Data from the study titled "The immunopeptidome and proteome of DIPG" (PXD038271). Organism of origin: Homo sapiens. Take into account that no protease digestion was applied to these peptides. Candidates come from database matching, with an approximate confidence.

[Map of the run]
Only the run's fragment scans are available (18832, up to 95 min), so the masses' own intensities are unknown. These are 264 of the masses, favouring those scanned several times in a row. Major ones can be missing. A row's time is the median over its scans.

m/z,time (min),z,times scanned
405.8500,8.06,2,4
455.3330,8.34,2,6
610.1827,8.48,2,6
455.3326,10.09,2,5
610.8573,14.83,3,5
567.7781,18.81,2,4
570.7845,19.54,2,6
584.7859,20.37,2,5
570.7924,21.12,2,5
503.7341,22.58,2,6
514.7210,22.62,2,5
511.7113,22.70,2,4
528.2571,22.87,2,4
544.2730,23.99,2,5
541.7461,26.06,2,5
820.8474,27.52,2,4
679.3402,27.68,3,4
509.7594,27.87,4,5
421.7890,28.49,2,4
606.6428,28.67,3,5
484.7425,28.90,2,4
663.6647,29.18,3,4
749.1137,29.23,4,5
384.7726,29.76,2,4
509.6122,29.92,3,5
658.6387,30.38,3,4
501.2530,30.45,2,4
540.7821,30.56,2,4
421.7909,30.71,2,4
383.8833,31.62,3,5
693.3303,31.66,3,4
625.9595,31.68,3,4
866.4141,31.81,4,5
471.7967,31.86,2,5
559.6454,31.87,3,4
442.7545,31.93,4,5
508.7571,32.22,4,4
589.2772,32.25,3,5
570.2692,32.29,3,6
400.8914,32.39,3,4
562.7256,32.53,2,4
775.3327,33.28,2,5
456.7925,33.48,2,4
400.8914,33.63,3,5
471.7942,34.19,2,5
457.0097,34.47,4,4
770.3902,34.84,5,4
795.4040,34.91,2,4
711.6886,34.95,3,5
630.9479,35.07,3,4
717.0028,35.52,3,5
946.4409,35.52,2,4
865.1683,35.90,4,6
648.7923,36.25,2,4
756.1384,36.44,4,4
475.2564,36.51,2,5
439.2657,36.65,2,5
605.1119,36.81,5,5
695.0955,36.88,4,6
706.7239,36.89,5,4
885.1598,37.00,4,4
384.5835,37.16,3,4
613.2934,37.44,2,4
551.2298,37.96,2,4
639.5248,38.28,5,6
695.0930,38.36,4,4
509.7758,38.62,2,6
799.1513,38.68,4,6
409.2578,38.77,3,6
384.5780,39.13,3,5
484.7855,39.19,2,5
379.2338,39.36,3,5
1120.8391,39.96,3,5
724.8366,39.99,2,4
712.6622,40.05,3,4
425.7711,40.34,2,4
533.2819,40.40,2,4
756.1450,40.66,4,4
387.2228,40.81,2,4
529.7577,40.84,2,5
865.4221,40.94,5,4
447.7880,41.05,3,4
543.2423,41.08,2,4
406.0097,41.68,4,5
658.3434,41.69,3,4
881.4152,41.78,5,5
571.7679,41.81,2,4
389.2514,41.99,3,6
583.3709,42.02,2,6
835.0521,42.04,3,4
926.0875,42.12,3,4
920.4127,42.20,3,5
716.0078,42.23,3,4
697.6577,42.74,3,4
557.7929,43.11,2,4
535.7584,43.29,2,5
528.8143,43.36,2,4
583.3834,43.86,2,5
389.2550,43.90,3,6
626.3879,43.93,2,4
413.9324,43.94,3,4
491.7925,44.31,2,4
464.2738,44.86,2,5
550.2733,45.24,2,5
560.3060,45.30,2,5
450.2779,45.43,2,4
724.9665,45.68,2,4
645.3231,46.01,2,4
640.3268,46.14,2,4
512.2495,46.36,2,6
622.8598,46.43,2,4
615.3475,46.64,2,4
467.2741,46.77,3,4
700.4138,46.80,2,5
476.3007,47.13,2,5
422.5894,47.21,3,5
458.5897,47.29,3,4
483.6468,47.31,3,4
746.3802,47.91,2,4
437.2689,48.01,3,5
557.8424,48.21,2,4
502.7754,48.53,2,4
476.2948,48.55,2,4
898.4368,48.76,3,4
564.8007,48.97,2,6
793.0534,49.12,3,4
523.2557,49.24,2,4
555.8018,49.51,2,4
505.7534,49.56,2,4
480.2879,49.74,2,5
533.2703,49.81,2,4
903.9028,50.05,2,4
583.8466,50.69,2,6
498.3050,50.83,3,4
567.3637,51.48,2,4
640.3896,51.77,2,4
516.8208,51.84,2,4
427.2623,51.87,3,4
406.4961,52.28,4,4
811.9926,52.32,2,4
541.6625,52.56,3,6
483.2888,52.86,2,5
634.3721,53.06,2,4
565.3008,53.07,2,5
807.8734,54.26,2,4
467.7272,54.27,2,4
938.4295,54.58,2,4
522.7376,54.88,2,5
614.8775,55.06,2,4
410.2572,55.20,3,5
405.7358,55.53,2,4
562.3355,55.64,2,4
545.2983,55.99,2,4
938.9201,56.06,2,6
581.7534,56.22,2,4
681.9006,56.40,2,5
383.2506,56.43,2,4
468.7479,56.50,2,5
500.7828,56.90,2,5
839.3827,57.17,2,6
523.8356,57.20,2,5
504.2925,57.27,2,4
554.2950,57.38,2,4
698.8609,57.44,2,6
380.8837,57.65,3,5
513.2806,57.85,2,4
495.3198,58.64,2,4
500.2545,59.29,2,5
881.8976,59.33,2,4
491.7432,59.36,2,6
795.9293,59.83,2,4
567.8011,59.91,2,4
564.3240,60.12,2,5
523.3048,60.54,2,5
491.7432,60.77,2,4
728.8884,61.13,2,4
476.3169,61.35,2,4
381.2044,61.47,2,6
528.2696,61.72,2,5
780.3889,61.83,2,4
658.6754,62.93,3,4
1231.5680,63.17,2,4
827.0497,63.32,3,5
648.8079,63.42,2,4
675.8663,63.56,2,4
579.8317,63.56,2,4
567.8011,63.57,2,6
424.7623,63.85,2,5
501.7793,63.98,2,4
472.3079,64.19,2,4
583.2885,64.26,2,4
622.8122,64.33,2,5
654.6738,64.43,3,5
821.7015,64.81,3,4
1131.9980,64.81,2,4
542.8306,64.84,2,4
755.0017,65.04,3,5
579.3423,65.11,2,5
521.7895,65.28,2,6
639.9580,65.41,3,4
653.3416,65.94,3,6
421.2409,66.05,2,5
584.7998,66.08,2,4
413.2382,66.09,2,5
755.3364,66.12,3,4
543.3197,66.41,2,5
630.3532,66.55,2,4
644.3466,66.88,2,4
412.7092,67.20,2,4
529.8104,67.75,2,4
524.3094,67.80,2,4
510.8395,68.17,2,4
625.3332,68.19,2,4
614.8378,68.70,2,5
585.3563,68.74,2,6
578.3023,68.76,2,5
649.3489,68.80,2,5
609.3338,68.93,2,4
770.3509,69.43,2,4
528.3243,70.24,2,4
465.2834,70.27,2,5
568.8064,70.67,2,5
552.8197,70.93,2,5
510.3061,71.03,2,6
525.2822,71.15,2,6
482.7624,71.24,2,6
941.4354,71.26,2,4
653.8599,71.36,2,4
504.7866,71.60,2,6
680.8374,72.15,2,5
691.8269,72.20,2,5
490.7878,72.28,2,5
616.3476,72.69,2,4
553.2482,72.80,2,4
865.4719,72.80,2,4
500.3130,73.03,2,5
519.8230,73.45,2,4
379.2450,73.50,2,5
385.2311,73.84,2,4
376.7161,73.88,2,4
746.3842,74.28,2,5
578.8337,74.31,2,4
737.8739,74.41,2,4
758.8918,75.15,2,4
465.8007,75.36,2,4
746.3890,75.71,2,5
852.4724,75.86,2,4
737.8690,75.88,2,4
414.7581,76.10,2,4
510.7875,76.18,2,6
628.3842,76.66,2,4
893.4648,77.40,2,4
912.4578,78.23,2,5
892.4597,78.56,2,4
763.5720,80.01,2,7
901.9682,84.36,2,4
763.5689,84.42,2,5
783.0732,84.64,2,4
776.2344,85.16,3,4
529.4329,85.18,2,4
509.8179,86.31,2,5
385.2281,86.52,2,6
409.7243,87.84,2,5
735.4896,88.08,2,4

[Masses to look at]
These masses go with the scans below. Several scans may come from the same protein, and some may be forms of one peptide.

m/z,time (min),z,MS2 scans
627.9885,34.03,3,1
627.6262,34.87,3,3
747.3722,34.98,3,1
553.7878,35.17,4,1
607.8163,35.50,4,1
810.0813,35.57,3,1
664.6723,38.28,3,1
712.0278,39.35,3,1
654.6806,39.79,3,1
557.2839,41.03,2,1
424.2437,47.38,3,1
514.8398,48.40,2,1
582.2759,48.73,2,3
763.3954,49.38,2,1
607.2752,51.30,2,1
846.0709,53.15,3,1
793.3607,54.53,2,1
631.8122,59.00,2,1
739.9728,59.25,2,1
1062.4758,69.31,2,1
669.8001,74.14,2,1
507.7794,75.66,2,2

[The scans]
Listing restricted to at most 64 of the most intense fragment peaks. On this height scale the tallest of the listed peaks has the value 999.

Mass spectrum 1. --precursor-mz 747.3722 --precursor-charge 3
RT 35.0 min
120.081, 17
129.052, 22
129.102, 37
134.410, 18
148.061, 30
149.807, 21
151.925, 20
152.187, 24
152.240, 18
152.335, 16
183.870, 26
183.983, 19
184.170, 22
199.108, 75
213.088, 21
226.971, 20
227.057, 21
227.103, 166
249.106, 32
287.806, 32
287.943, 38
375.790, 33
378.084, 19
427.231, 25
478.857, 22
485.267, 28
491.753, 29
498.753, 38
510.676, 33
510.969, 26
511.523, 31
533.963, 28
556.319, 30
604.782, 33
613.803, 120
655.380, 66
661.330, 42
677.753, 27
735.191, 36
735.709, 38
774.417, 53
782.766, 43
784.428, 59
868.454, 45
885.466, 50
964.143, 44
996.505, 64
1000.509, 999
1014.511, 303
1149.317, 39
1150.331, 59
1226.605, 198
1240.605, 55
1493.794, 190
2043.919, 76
Ranking:
* KVEQAVETEPEPELRQQTE - high, 99%
Peak annotations:
- y1, 148.061
- y2, 249.106
- y5, 661.330
- y6, 774.417
- y8, 1000.509
- y10, 1226.605
- y10 2+, 613.803
- b4, 485.267
- b5, 556.319
- b6, 655.380
- b7, 784.428
- b8, 885.466
- b9, 1014.511
- b11, 1240.605
- b15 2+, 868.454
- b17 2+, 996.505
- y8-H2O 2+, 491.753
- b9-H2O 2+, 498.753
- int EP-CO, 199.108
- int EP, 227.103

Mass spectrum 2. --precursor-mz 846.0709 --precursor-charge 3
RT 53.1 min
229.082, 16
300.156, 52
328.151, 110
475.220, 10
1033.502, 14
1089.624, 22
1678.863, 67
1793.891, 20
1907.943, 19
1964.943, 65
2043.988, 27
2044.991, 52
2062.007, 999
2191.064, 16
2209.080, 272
Ranking:
* (ac)-ADVFPGNDSTASQDVANRFARKGA - fairly high, 90%
Peak annotations:
- y10, 1089.624
- y16, 1678.863
- y17, 1793.891
- y18, 1907.943
- y19, 1964.943
- y20, 2062.007
- y21, 2209.080
- b2, 229.082
- b3, 328.151
- b4, 475.220
- y20-H2O, 2043.988
- y20-NH3, 2044.991
- y21-H2O, 2191.064
- a3, 300.156

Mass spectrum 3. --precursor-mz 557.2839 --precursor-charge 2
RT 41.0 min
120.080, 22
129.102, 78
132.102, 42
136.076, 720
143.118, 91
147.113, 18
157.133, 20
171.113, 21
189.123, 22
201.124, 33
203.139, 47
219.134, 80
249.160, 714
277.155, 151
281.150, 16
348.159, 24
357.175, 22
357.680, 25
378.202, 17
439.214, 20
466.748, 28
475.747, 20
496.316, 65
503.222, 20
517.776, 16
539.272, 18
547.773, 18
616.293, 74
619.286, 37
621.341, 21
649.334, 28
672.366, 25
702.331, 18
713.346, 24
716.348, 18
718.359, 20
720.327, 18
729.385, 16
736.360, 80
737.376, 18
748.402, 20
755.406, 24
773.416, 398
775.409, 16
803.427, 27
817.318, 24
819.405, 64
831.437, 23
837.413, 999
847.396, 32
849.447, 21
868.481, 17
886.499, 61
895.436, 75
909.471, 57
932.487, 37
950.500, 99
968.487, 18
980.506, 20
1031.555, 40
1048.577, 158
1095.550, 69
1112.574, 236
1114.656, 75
Ranking:
* YLTDRVM(ox)TV - high, 99%
Peak annotations:
- y2, 219.134
- y5, 621.341
- y6, 736.360
- y7, 837.413
- y8, 950.500
- y8 2+, 475.747
- b2, 277.155
- b3, 378.202
- b5, 649.334
- b6, 748.402
- b7, 895.436
- y2-H2O, 201.124
- y3-H2O, 348.159
- y6-CH4SO, 672.366
- y6-H2O, 718.359
- y7-CH4SO, 773.416
- y7-H2O, 819.405
- y8-CH4SO, 886.499
- y8-H2O, 932.487
- y8-H2O 2+, 466.748
- b7-CH4SO, 831.437
- b7-H2O 2+, 439.214
- a2, 249.160
- Y immonium, 136.076
Further peaks fit a co-eluting peptide: KEETQPPVAL, charge 2, m/z 556.30; its peaks: y1 132.102, y2 203.139, y5 496.316, b5 616.293, b6 713.346, b8 909.471, b9 980.506

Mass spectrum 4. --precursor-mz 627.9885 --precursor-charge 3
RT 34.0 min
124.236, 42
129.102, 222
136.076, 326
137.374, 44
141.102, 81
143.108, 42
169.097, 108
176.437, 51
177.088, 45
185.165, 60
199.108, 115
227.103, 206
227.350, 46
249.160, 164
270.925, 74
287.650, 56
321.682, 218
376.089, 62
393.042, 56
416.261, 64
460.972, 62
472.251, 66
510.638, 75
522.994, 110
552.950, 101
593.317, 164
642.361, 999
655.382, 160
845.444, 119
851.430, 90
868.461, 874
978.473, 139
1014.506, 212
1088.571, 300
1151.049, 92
Compared with scan 1, this peptide measures about 358.15 Da lighter. The peaks in common include that scan's b6 and b9. Shifted by that mass: scan 1's y6 to 416.261 (y3 here), y8 to 642.361 (y5 here), y10 to 868.461 (y7 here).
Ranking:
* KVEQAVETEPEPELRQ - fairly high, 90%
Peak annotations:
- y3, 416.261
- y5, 642.361
- y5 2+, 321.682
- y7, 868.461
- b6, 655.382
- b9, 1014.506
- y7-NH3, 851.430
- int EP-CO, 199.108
- int EP, 227.103

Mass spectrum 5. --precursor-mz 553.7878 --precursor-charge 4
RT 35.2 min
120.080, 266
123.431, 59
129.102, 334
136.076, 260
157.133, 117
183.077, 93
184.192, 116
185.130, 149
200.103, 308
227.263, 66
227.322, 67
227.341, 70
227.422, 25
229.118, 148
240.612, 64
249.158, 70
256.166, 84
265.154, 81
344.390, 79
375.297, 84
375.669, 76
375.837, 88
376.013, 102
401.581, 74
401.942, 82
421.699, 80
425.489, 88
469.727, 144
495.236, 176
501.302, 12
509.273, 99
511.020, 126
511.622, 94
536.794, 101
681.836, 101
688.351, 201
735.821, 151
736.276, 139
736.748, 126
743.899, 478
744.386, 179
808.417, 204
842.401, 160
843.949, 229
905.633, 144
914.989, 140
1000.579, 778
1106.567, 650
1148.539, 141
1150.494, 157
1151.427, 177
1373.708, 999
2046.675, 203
Ranking:
* AQLAAAAEIDEEPVSKAKQSR - fairly high, 90%
Peak annotations:
- y9, 1000.579
- y12, 1373.708
- y13 2+, 743.899
- y14 2+, 808.417
- y15 2+, 843.949
- y17 2+, 914.989
- b2, 200.103
- b2-NH3, 183.077
- b6-NH3, 509.273
- int LAA, 256.166

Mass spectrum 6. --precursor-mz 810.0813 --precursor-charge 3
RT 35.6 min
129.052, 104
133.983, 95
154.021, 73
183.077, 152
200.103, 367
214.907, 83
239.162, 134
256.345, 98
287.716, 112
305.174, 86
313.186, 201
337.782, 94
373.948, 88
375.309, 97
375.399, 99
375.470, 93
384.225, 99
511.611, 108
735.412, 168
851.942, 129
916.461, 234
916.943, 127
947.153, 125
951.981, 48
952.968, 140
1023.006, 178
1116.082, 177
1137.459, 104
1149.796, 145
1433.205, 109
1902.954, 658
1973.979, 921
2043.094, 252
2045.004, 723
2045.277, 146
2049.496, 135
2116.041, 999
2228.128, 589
Compared with scan 5, the neutral mass is about 216.10 Da heavier. Shared peaks include scan 5's b2. Shifted by that mass, divided by the ion's charge: that scan's y13 2+ to 851.942 (y15 2+ here), y14 2+ to 916.461 (y16 2+ here), y15 2+ to 951.981 (y17 2+ here).
Ranking:
* AQLAAAAEIDEEPVSKAKQSRSE - fairly high, 90%
Peak annotations:
- y15 2+, 851.942
- y16 2+, 916.461
- y17, 1902.954
- y17 2+, 951.981
- y18, 1973.979
- y19, 2045.004
- y19 2+, 1023.006
- y20, 2116.041
- b2, 200.103
- b3, 313.186
- b4, 384.225
- b2-NH3, 183.077

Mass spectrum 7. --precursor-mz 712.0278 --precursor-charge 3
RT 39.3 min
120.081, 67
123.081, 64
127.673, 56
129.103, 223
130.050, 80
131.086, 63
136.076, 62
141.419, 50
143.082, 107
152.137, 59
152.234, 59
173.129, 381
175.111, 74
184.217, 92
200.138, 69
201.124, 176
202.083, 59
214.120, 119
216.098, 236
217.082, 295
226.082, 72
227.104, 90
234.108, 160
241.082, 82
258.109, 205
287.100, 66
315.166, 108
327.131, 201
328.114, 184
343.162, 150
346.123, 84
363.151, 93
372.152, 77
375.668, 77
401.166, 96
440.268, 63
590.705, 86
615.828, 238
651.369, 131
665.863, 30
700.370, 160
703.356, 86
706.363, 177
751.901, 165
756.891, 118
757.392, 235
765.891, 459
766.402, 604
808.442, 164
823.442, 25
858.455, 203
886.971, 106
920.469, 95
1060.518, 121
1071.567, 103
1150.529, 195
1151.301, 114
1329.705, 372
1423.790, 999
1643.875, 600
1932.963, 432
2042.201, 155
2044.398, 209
Ranking:
* AAAEKFKVQGEAVSNIQENT - fairly high, 90%
Peak annotations:
- y2, 234.108
- y3, 363.151
- b2, 143.082
- b3, 214.120
- b4, 343.162
- b12 2+, 615.828
- b13, 1329.705
- b15 2+, 765.891
- b16, 1643.875
- y2-H2O, 216.098
- y2-NH3, 217.082
- y3-NH3, 346.123
- b14-NH3 2+, 700.370
- b15-H2O 2+, 756.891
- b15-NH3 2+, 757.392
- a4, 315.166
- prec-NH3 3+, 706.363
- int GEA, 258.109
- int QEN, 372.152
- F immonium, 120.081

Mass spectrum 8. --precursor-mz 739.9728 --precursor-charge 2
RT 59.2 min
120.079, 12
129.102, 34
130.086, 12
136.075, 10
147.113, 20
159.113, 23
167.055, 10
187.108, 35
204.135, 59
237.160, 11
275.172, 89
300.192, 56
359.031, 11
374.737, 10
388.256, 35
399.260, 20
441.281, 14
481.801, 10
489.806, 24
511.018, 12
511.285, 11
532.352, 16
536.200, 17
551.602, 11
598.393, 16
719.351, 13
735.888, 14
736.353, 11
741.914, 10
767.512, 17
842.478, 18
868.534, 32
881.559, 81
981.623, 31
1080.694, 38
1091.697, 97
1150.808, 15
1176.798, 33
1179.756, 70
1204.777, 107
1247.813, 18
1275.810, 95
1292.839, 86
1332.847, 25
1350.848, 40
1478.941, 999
Ranking:
* SVIVVLRNPLIAGK - high, 99%
Peak annotations:
- y1, 147.113
- y2, 204.135
- y3, 275.172
- y4, 388.256
- y6, 598.393
- y8, 868.534
- y9, 981.623
- y10, 1080.694
- y11, 1179.756
- y12, 1292.839
- b2, 187.108
- b3, 300.192
- b4, 399.260
- b7, 767.512
- b8, 881.559
- b8 2+, 441.281
- b9 2+, 489.806
- b10, 1091.697
- b11, 1204.777
- b12, 1275.810
- b13, 1332.847
- y1-H2O, 129.102
- y1-NH3, 130.086
- a2, 159.113
- prec, 1478.941

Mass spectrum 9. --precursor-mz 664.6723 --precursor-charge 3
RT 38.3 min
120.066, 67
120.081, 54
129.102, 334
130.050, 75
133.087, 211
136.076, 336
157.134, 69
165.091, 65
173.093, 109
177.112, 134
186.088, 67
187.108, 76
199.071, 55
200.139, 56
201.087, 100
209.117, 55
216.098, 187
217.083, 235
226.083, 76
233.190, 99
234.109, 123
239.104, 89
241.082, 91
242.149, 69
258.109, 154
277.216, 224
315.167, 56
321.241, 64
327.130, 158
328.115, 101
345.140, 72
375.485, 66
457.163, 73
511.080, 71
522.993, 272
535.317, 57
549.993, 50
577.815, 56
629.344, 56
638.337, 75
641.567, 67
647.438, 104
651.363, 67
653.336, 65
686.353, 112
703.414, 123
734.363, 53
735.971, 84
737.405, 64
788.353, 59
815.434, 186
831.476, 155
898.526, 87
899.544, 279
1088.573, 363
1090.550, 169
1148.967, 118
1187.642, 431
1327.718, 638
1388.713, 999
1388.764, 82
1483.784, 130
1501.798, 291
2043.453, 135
Relative to scan 7, this peptide measures about 142.07 Da lighter. Recurring here: scan 7's y2. Moved by the same mass: that scan's b13 to 1187.642 (b11 here), b16 to 1501.798 (b14 here).
Ranking:
* AEKFKVQGEAVSNIQENT - high, 99%
Peak annotations:
- y1, 120.066
- y2, 234.109
- b2, 201.087
- b6, 703.414
- b7, 831.476
- b10, 1088.573
- b11, 1187.642
- b13, 1388.713
- b14, 1501.798
- b15 2+, 815.434
- y2-H2O, 216.098
- y2-NH3, 217.083
- y3-H2O, 345.140
- b13-NH3 2+, 686.353
- b14-H2O, 1483.784
- a2, 173.093
- int QG, 186.088
- int VS, 187.108
- int IQ, 242.149
- int QE, 258.109
- int SNI, 315.167
- F immonium, 120.081

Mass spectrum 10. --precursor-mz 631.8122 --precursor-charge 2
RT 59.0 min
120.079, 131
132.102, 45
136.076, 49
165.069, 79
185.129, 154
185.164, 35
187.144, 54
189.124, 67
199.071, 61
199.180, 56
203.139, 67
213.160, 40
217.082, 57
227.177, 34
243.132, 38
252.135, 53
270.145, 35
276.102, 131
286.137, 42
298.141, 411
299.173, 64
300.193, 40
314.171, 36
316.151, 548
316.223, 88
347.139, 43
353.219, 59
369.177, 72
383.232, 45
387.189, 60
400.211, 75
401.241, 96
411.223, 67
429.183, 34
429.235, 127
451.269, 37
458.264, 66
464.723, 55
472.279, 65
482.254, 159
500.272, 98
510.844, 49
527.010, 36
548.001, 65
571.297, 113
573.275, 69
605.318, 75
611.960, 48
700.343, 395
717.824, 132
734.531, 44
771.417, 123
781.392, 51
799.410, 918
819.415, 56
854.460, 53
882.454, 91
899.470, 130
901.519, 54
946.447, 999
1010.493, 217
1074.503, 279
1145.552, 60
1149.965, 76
Ranking:
* RLWDEVM(ox)QAV - high, 99%
Peak annotations:
- y2, 189.124
- b4, 571.297
- b5, 700.343
- b6, 799.410
- b6 2+, 400.211
- b7, 946.447
- b8, 1074.503
- b9, 1145.552
- b9 2+, 573.275
- y3-H2O, 299.173
- b6-H2O, 781.392
- b7-CH4SO, 882.454
- b7-H2O 2+, 464.723
- a6, 771.417
- int M(ox)QA, 347.139

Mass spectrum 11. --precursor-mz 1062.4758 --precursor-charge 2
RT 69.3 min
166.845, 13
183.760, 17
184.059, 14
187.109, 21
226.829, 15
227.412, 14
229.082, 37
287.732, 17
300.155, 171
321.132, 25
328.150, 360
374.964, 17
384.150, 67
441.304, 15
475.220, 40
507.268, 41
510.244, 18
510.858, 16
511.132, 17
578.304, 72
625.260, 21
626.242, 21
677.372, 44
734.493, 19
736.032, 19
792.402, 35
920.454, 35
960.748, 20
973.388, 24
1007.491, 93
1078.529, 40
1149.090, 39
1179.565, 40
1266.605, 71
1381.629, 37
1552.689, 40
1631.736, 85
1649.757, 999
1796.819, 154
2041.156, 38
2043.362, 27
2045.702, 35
Against scan 2, the neutral mass is about 412.25 Da lighter. Shared peaks include scan 2's b2, b3 and b4. Moved by the same mass: that scan's y10 to 677.372 (y6 here), y16 to 1266.605 (y12 here), y17 to 1381.629 (y13 here), y19 to 1552.689 (y15 here), y20 to 1649.757 (y16 here).
Ranking:
* (ac)-ADVFPGNDSTASQDVANRFA - high, 99%
Peak annotations:
- y4, 507.268
- y5, 578.304
- y6, 677.372
- y7, 792.402
- y8, 920.454
- y9, 1007.491
- y10, 1078.529
- y11, 1179.565
- y12, 1266.605
- y13, 1381.629
- y15, 1552.689
- y16, 1649.757
- y17, 1796.819
- b2, 229.082
- b3, 328.150
- b4, 475.220
- y16-H2O, 1631.736
- a3, 300.155
- int PGND, 384.150

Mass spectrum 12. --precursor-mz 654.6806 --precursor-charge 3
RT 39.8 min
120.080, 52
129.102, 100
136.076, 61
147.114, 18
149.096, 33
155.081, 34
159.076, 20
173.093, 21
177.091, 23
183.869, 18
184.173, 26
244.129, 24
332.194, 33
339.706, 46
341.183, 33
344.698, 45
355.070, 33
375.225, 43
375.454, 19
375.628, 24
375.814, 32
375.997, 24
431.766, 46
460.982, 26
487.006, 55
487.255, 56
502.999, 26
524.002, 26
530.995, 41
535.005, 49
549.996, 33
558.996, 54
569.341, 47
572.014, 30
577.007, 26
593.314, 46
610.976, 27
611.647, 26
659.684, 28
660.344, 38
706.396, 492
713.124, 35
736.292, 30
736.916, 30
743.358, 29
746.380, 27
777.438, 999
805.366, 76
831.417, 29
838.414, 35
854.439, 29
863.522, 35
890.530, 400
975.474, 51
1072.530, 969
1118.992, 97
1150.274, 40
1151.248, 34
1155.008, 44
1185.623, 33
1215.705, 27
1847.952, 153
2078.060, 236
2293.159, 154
Ranking:
* RTPLTHALPGLSEQEGQK - fairly high, 90%
Peak annotations:
- y1, 147.114
- y3, 332.194
- y7, 805.366
- y9, 975.474
- y10, 1072.530
- y11, 1185.623
- y11 2+, 593.314
- b5, 569.341
- b6, 706.396
- b7, 777.438
- b8, 890.530
- y1-H2O, 129.102
- b6-H2O 2+, 344.698
- int PG, 155.081

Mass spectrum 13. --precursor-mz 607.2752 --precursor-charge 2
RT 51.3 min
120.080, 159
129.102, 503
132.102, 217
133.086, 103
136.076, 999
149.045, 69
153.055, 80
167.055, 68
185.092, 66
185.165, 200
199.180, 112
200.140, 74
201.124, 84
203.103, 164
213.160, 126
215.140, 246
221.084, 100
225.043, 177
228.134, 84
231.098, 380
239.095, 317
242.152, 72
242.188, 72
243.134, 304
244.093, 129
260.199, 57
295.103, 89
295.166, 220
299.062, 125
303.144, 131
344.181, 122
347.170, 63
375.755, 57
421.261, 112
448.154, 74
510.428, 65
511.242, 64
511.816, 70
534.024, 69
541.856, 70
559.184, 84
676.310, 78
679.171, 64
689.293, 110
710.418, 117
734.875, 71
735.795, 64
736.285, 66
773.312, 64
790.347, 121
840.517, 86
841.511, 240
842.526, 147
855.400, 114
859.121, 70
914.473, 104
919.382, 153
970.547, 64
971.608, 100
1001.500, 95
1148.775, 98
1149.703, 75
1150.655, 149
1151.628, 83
Ranking:
* TELQGM(ox)NEYL - high, 99%
Peak annotations:
- y1, 132.102
- y2, 295.166
- b2, 231.098
- b3, 344.181
- b7, 790.347
- b8, 919.382
- b7-NH3, 773.312
- a2, 203.103
- int GM(ox)NE, 448.154
- Y immonium, 136.076

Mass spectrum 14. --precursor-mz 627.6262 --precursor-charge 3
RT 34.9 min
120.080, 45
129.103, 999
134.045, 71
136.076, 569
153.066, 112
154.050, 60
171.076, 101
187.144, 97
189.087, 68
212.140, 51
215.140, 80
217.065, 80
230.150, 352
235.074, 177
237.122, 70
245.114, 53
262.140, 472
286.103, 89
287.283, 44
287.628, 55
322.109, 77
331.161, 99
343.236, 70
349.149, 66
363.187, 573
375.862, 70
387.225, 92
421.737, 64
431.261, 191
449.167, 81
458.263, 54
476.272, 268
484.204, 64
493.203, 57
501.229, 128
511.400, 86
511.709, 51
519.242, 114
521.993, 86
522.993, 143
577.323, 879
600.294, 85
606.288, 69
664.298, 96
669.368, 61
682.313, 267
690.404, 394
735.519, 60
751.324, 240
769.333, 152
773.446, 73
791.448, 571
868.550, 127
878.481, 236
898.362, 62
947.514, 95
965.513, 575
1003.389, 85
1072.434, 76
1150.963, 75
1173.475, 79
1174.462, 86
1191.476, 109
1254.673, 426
Ranking: no confident match

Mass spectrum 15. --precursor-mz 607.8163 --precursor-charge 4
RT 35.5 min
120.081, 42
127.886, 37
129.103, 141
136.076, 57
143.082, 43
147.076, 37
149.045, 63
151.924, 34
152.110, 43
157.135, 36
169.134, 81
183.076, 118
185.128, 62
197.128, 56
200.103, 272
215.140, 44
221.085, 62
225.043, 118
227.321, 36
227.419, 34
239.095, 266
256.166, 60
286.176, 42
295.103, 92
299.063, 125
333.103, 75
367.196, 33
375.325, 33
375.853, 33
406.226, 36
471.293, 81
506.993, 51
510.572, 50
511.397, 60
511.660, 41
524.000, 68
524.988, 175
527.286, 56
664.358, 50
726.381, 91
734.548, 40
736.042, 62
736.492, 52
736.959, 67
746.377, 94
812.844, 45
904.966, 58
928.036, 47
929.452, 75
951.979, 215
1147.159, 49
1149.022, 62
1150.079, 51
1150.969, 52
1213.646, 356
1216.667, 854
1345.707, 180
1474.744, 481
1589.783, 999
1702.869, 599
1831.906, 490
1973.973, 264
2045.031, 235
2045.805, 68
Same neutral mass as scan 6, in a different charge state and at about the same time. The peaks in common include that scan's b2, y17 2+, y18 and y19.
Ranking:
* AQLAAAAEIDEEPVSKAKQSRSE - fairly high, 90%
Peak annotations:
- y11, 1216.667
- y11 3+, 406.226
- y12, 1345.707
- y13, 1474.744
- y14, 1589.783
- y15, 1702.869
- y16, 1831.906
- y17 2+, 951.979
- y18, 1973.973
- y19, 2045.031
- b2, 200.103
- b8, 726.381
- y12-H2O 2+, 664.358
- b2-NH3, 183.076
- b4-NH3, 367.196
- int AA, 143.082
- int LA-CO, 157.135
- int PV-CO, 169.134
- int LA, 185.128
- int PV, 197.128
- int LAA, 256.166

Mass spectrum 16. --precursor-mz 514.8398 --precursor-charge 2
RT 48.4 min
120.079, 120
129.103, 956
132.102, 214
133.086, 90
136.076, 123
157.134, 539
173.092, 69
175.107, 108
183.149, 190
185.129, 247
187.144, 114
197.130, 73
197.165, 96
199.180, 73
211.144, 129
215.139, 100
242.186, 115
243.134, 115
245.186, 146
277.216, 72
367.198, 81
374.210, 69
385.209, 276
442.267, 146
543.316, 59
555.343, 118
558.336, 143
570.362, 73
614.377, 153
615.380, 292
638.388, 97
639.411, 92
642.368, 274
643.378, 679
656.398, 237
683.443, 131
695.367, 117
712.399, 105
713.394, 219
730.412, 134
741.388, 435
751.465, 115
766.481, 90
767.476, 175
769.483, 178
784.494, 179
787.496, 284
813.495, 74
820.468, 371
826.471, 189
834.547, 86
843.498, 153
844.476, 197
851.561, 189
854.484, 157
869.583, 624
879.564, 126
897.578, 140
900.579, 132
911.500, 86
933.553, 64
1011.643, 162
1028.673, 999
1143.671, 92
Ranking:
* KLAEKLTIL - high, 99%
Peak annotations:
- y1, 132.102
- y2, 245.186
- y7, 787.496
- y8, 900.579
- b2, 242.186
- b4, 442.267
- b5, 570.362
- b6, 683.443
- b7, 784.494
- b8, 897.578
- y7-H2O, 769.483
- b7-H2O, 766.481
- b8-H2O, 879.564
- a8, 869.583
- prec, 1028.673

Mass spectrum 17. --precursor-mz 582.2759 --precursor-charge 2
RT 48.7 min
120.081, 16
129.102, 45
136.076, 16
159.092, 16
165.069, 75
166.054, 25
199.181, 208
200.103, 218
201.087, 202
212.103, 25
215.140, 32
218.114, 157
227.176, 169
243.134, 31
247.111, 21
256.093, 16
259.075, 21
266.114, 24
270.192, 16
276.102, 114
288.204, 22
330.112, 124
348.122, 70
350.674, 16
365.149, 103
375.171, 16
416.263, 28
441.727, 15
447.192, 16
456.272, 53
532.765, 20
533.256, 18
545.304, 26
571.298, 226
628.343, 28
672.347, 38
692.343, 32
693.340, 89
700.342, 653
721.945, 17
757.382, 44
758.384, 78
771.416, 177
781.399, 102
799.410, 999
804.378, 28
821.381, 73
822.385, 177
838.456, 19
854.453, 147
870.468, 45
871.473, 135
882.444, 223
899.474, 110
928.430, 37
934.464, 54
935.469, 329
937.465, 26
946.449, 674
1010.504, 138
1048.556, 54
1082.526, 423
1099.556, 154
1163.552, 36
Relative to scan 10, this peptide measures about 99.07 Da lighter. The peaks in common include that scan's b4, b5, b6 and b7. Moved by the same mass, divided by the ion's charge: that scan's b6 2+ to 350.674 (b5 2+ here).
Ranking:
* RLWDEVM(ox)QA - high, 99%
Peak annotations:
- y2, 218.114
- y3, 365.149
- b2, 270.192
- b3, 456.272
- b4, 571.298
- b5, 700.342
- b5 2+, 350.674
- b6, 799.410
- b7, 946.449
- y2-H2O, 200.103
- y2-NH3, 201.087
- y3-NH3, 348.122
- y4-NH3, 447.192
- b6-H2O, 781.399
- b7-CH4SO, 882.444
- b7-H2O, 928.430
- b8-CH4SO, 1010.504
- a5, 672.347
- a6, 771.416
- prec, 1163.552
- int VM(ox), 247.111
- int M(ox)Q, 276.102
- int VM(ox)Q, 375.171
- W immonium, 159.092
Further peaks fit a co-eluting peptide: LLIEM(ox)EQRL, charge 2, m/z 580.82; its peaks: b2 227.176, y2 288.204, y3 416.263, y4 545.304, y5 692.343, y6 821.381, y7 934.464

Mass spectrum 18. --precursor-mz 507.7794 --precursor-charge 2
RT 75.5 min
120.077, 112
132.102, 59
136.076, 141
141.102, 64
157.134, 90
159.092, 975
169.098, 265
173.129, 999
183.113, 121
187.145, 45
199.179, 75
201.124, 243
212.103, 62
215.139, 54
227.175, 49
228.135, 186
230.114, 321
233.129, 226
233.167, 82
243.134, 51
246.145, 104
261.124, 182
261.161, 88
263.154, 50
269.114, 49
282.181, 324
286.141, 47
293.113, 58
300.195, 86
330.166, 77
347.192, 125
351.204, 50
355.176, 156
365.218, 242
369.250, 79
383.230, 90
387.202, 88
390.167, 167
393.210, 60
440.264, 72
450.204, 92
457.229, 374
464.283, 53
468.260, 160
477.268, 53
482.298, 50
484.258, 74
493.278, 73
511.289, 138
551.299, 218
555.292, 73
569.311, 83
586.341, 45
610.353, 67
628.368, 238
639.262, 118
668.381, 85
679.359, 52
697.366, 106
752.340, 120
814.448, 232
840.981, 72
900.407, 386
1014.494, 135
Ranking:
* SIWPALTQV - high, 99%
Peak annotations:
- y2, 246.145
- y3, 347.192
- y6, 628.368
- y7, 814.448
- b2, 201.124
- b3, 387.202
- b4, 484.258
- b5, 555.292
- b6, 668.381
- y2-H2O, 228.135
- y3-NH3, 330.166
- y6-H2O, 610.353
- b2-H2O, 183.113
- a2, 173.129
- int PAL, 282.181
- int WPA, 355.176
- int PALT, 383.230
- int IWPA, 468.260
- int PALTQ, 511.289
- W immonium, 159.092

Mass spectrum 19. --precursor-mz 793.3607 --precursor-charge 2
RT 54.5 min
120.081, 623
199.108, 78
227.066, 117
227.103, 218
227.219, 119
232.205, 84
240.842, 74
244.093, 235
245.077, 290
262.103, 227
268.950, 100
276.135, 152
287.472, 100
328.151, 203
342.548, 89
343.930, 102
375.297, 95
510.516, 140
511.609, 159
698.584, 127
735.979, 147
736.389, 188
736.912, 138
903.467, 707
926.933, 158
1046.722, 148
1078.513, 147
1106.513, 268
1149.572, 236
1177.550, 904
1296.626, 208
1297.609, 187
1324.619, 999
Ranking:
* (pyro)-QDEPETPRAVAFQD - fairly high, 90%
Peak annotations:
- y2, 262.103
- y8, 903.467
- b2, 227.066
- b10, 1106.513
- b11, 1177.550
- b12, 1324.619
- y2-H2O, 244.093
- y2-NH3, 245.077
- a10, 1078.513
- a12, 1296.626
- int TP, 199.108
- int EP, 227.103
- int FQ, 276.135
- int PET, 328.151
- F immonium, 120.081

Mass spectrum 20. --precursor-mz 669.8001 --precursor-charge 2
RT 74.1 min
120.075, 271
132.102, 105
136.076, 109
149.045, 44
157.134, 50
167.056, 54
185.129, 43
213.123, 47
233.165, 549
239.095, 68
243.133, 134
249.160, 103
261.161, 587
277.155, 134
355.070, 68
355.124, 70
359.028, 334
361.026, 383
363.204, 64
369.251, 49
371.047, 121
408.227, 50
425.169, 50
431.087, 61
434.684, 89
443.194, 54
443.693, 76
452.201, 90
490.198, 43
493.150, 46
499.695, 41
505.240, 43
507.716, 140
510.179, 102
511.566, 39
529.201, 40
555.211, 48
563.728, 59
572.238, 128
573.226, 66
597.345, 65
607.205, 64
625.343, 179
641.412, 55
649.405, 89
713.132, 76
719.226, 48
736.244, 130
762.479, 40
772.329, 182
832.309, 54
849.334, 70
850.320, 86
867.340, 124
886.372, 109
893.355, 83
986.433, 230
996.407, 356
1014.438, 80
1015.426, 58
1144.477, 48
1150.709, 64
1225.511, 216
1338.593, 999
Ranking: not identified

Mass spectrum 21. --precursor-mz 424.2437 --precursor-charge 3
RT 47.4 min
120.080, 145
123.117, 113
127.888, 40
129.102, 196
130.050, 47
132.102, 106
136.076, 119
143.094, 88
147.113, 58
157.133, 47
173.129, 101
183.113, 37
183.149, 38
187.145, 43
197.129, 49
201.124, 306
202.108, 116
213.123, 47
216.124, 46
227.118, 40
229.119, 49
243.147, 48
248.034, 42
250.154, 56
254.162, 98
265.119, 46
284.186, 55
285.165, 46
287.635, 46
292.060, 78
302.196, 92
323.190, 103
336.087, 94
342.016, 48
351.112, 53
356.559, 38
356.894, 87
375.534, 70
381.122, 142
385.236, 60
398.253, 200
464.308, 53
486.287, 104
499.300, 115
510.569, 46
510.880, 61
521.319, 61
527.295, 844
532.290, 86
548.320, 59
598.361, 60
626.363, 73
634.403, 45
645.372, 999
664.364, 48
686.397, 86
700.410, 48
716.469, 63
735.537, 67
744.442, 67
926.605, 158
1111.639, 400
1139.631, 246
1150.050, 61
Ranking:
* RQLEVPRPYI - high, 99%
Peak annotations:
- y1, 132.102
- y4, 548.320
- y5, 645.372
- y5 2+, 323.190
- y6, 744.442
- b2, 285.165
- b3, 398.253
- b4, 527.295
- b5, 626.363
- b9, 1139.631
- a4, 499.300
- a9, 1111.639
- Y immonium, 136.076

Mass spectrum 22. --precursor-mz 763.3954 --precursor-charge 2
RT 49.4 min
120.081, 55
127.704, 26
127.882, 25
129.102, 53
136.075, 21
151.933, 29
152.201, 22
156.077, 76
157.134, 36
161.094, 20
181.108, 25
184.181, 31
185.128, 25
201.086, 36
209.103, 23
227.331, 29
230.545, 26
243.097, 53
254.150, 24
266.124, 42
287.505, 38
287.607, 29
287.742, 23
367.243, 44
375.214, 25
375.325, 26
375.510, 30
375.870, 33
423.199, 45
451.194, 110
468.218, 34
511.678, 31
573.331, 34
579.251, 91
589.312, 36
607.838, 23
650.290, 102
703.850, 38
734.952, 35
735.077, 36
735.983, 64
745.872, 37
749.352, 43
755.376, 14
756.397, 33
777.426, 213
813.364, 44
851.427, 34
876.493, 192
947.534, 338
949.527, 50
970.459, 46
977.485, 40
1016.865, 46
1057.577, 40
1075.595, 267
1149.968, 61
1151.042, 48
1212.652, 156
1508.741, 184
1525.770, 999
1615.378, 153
Ranking:
* (ac)-AEAHQAVGFRPSLT - high, 99%
Peak annotations:
- y5, 573.331
- y7, 777.426
- y8, 876.493
- y9, 947.534
- y10, 1075.595
- y11, 1212.652
- b2, 243.097
- b4, 451.194
- b5, 579.251
- b6, 650.290
- b7, 749.352
- y10-H2O, 1057.577
- b9-H2O 2+, 468.218
- a4, 423.199
- prec, 1525.770
- F immonium, 120.081

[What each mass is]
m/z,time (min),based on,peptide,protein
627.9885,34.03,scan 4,KVEQAVETEPEPELRQ,APOE
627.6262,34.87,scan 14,unassigned,-
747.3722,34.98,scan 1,KVEQAVETEPEPELRQQTE,APOE
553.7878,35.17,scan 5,AQLAAAAEIDEEPVSKAKQSR,NACA
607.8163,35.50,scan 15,AQLAAAAEIDEEPVSKAKQSRSE,NACA
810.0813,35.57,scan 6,AQLAAAAEIDEEPVSKAKQSRSE,NACA
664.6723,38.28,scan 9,AEKFKVQGEAVSNIQENT,NACA (or a close relative)
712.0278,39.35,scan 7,AAAEKFKVQGEAVSNIQENT,NACA (or a close relative)
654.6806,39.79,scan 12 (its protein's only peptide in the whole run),RTPLTHALPGLSEQEGQK,GPC1 (rests on one peptide)
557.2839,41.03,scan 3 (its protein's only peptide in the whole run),YLTDRVM(ox)TV,HDAC3 (rests on one peptide)
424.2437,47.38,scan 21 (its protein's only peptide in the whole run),RQLEVPRPYI,PTPRS (rests on one peptide)
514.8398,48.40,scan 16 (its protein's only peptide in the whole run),KLAEKLTIL,NCKAP1 (or a close relative) (rests on one peptide)
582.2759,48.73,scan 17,RLWDEVM(ox)QA,TCAF1
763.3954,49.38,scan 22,(ac)-AEAHQAVGFRPSLT,CPT1C
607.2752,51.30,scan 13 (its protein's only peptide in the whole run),TELQGM(ox)NEYL,CHD4 (rests on one peptide)
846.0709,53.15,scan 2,(ac)-ADVFPGNDSTASQDVANRFARKGA,PRKCA
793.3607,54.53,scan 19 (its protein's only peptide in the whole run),(pyro)-QDEPETPRAVAFQD,COL6A1 (rests on one peptide)
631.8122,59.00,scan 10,RLWDEVM(ox)QAV,TCAF1
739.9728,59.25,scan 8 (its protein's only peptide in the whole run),SVIVVLRNPLIAGK,SNRPD2 (rests on one peptide)
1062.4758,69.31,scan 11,(ac)-ADVFPGNDSTASQDVANRFA,PRKCA
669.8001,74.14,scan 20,unassigned,-
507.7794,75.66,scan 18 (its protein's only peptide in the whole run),SIWPALTQV,ZBED6 (rests on one peptide)

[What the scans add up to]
- Scans 1 and 4: 2 peptides of Apolipoprotein E (APOE, P02649). These scans cover residues 19-37 of its 317 residues.
- Scans 2 and 11: 2 peptides of Protein kinase C alpha type (PRKCA, P17252). These scans cover residues 2-25 of its 672 residues.
- Scans 5, 6, 7, 9 and 15: 4 peptides of Nascent polypeptide-associated complex subunit alpha (NACA, Q13765). These scans cover residues 51-73 and 138-157 of its 215 residues. 2 of the peptides could also come from a close relative.
- Scans 10 and 17: 2 peptides of TRPM8 channel-associated factor 1 (TCAF1, Q9Y4C2). These scans cover residues 689-698 of its 921 residues.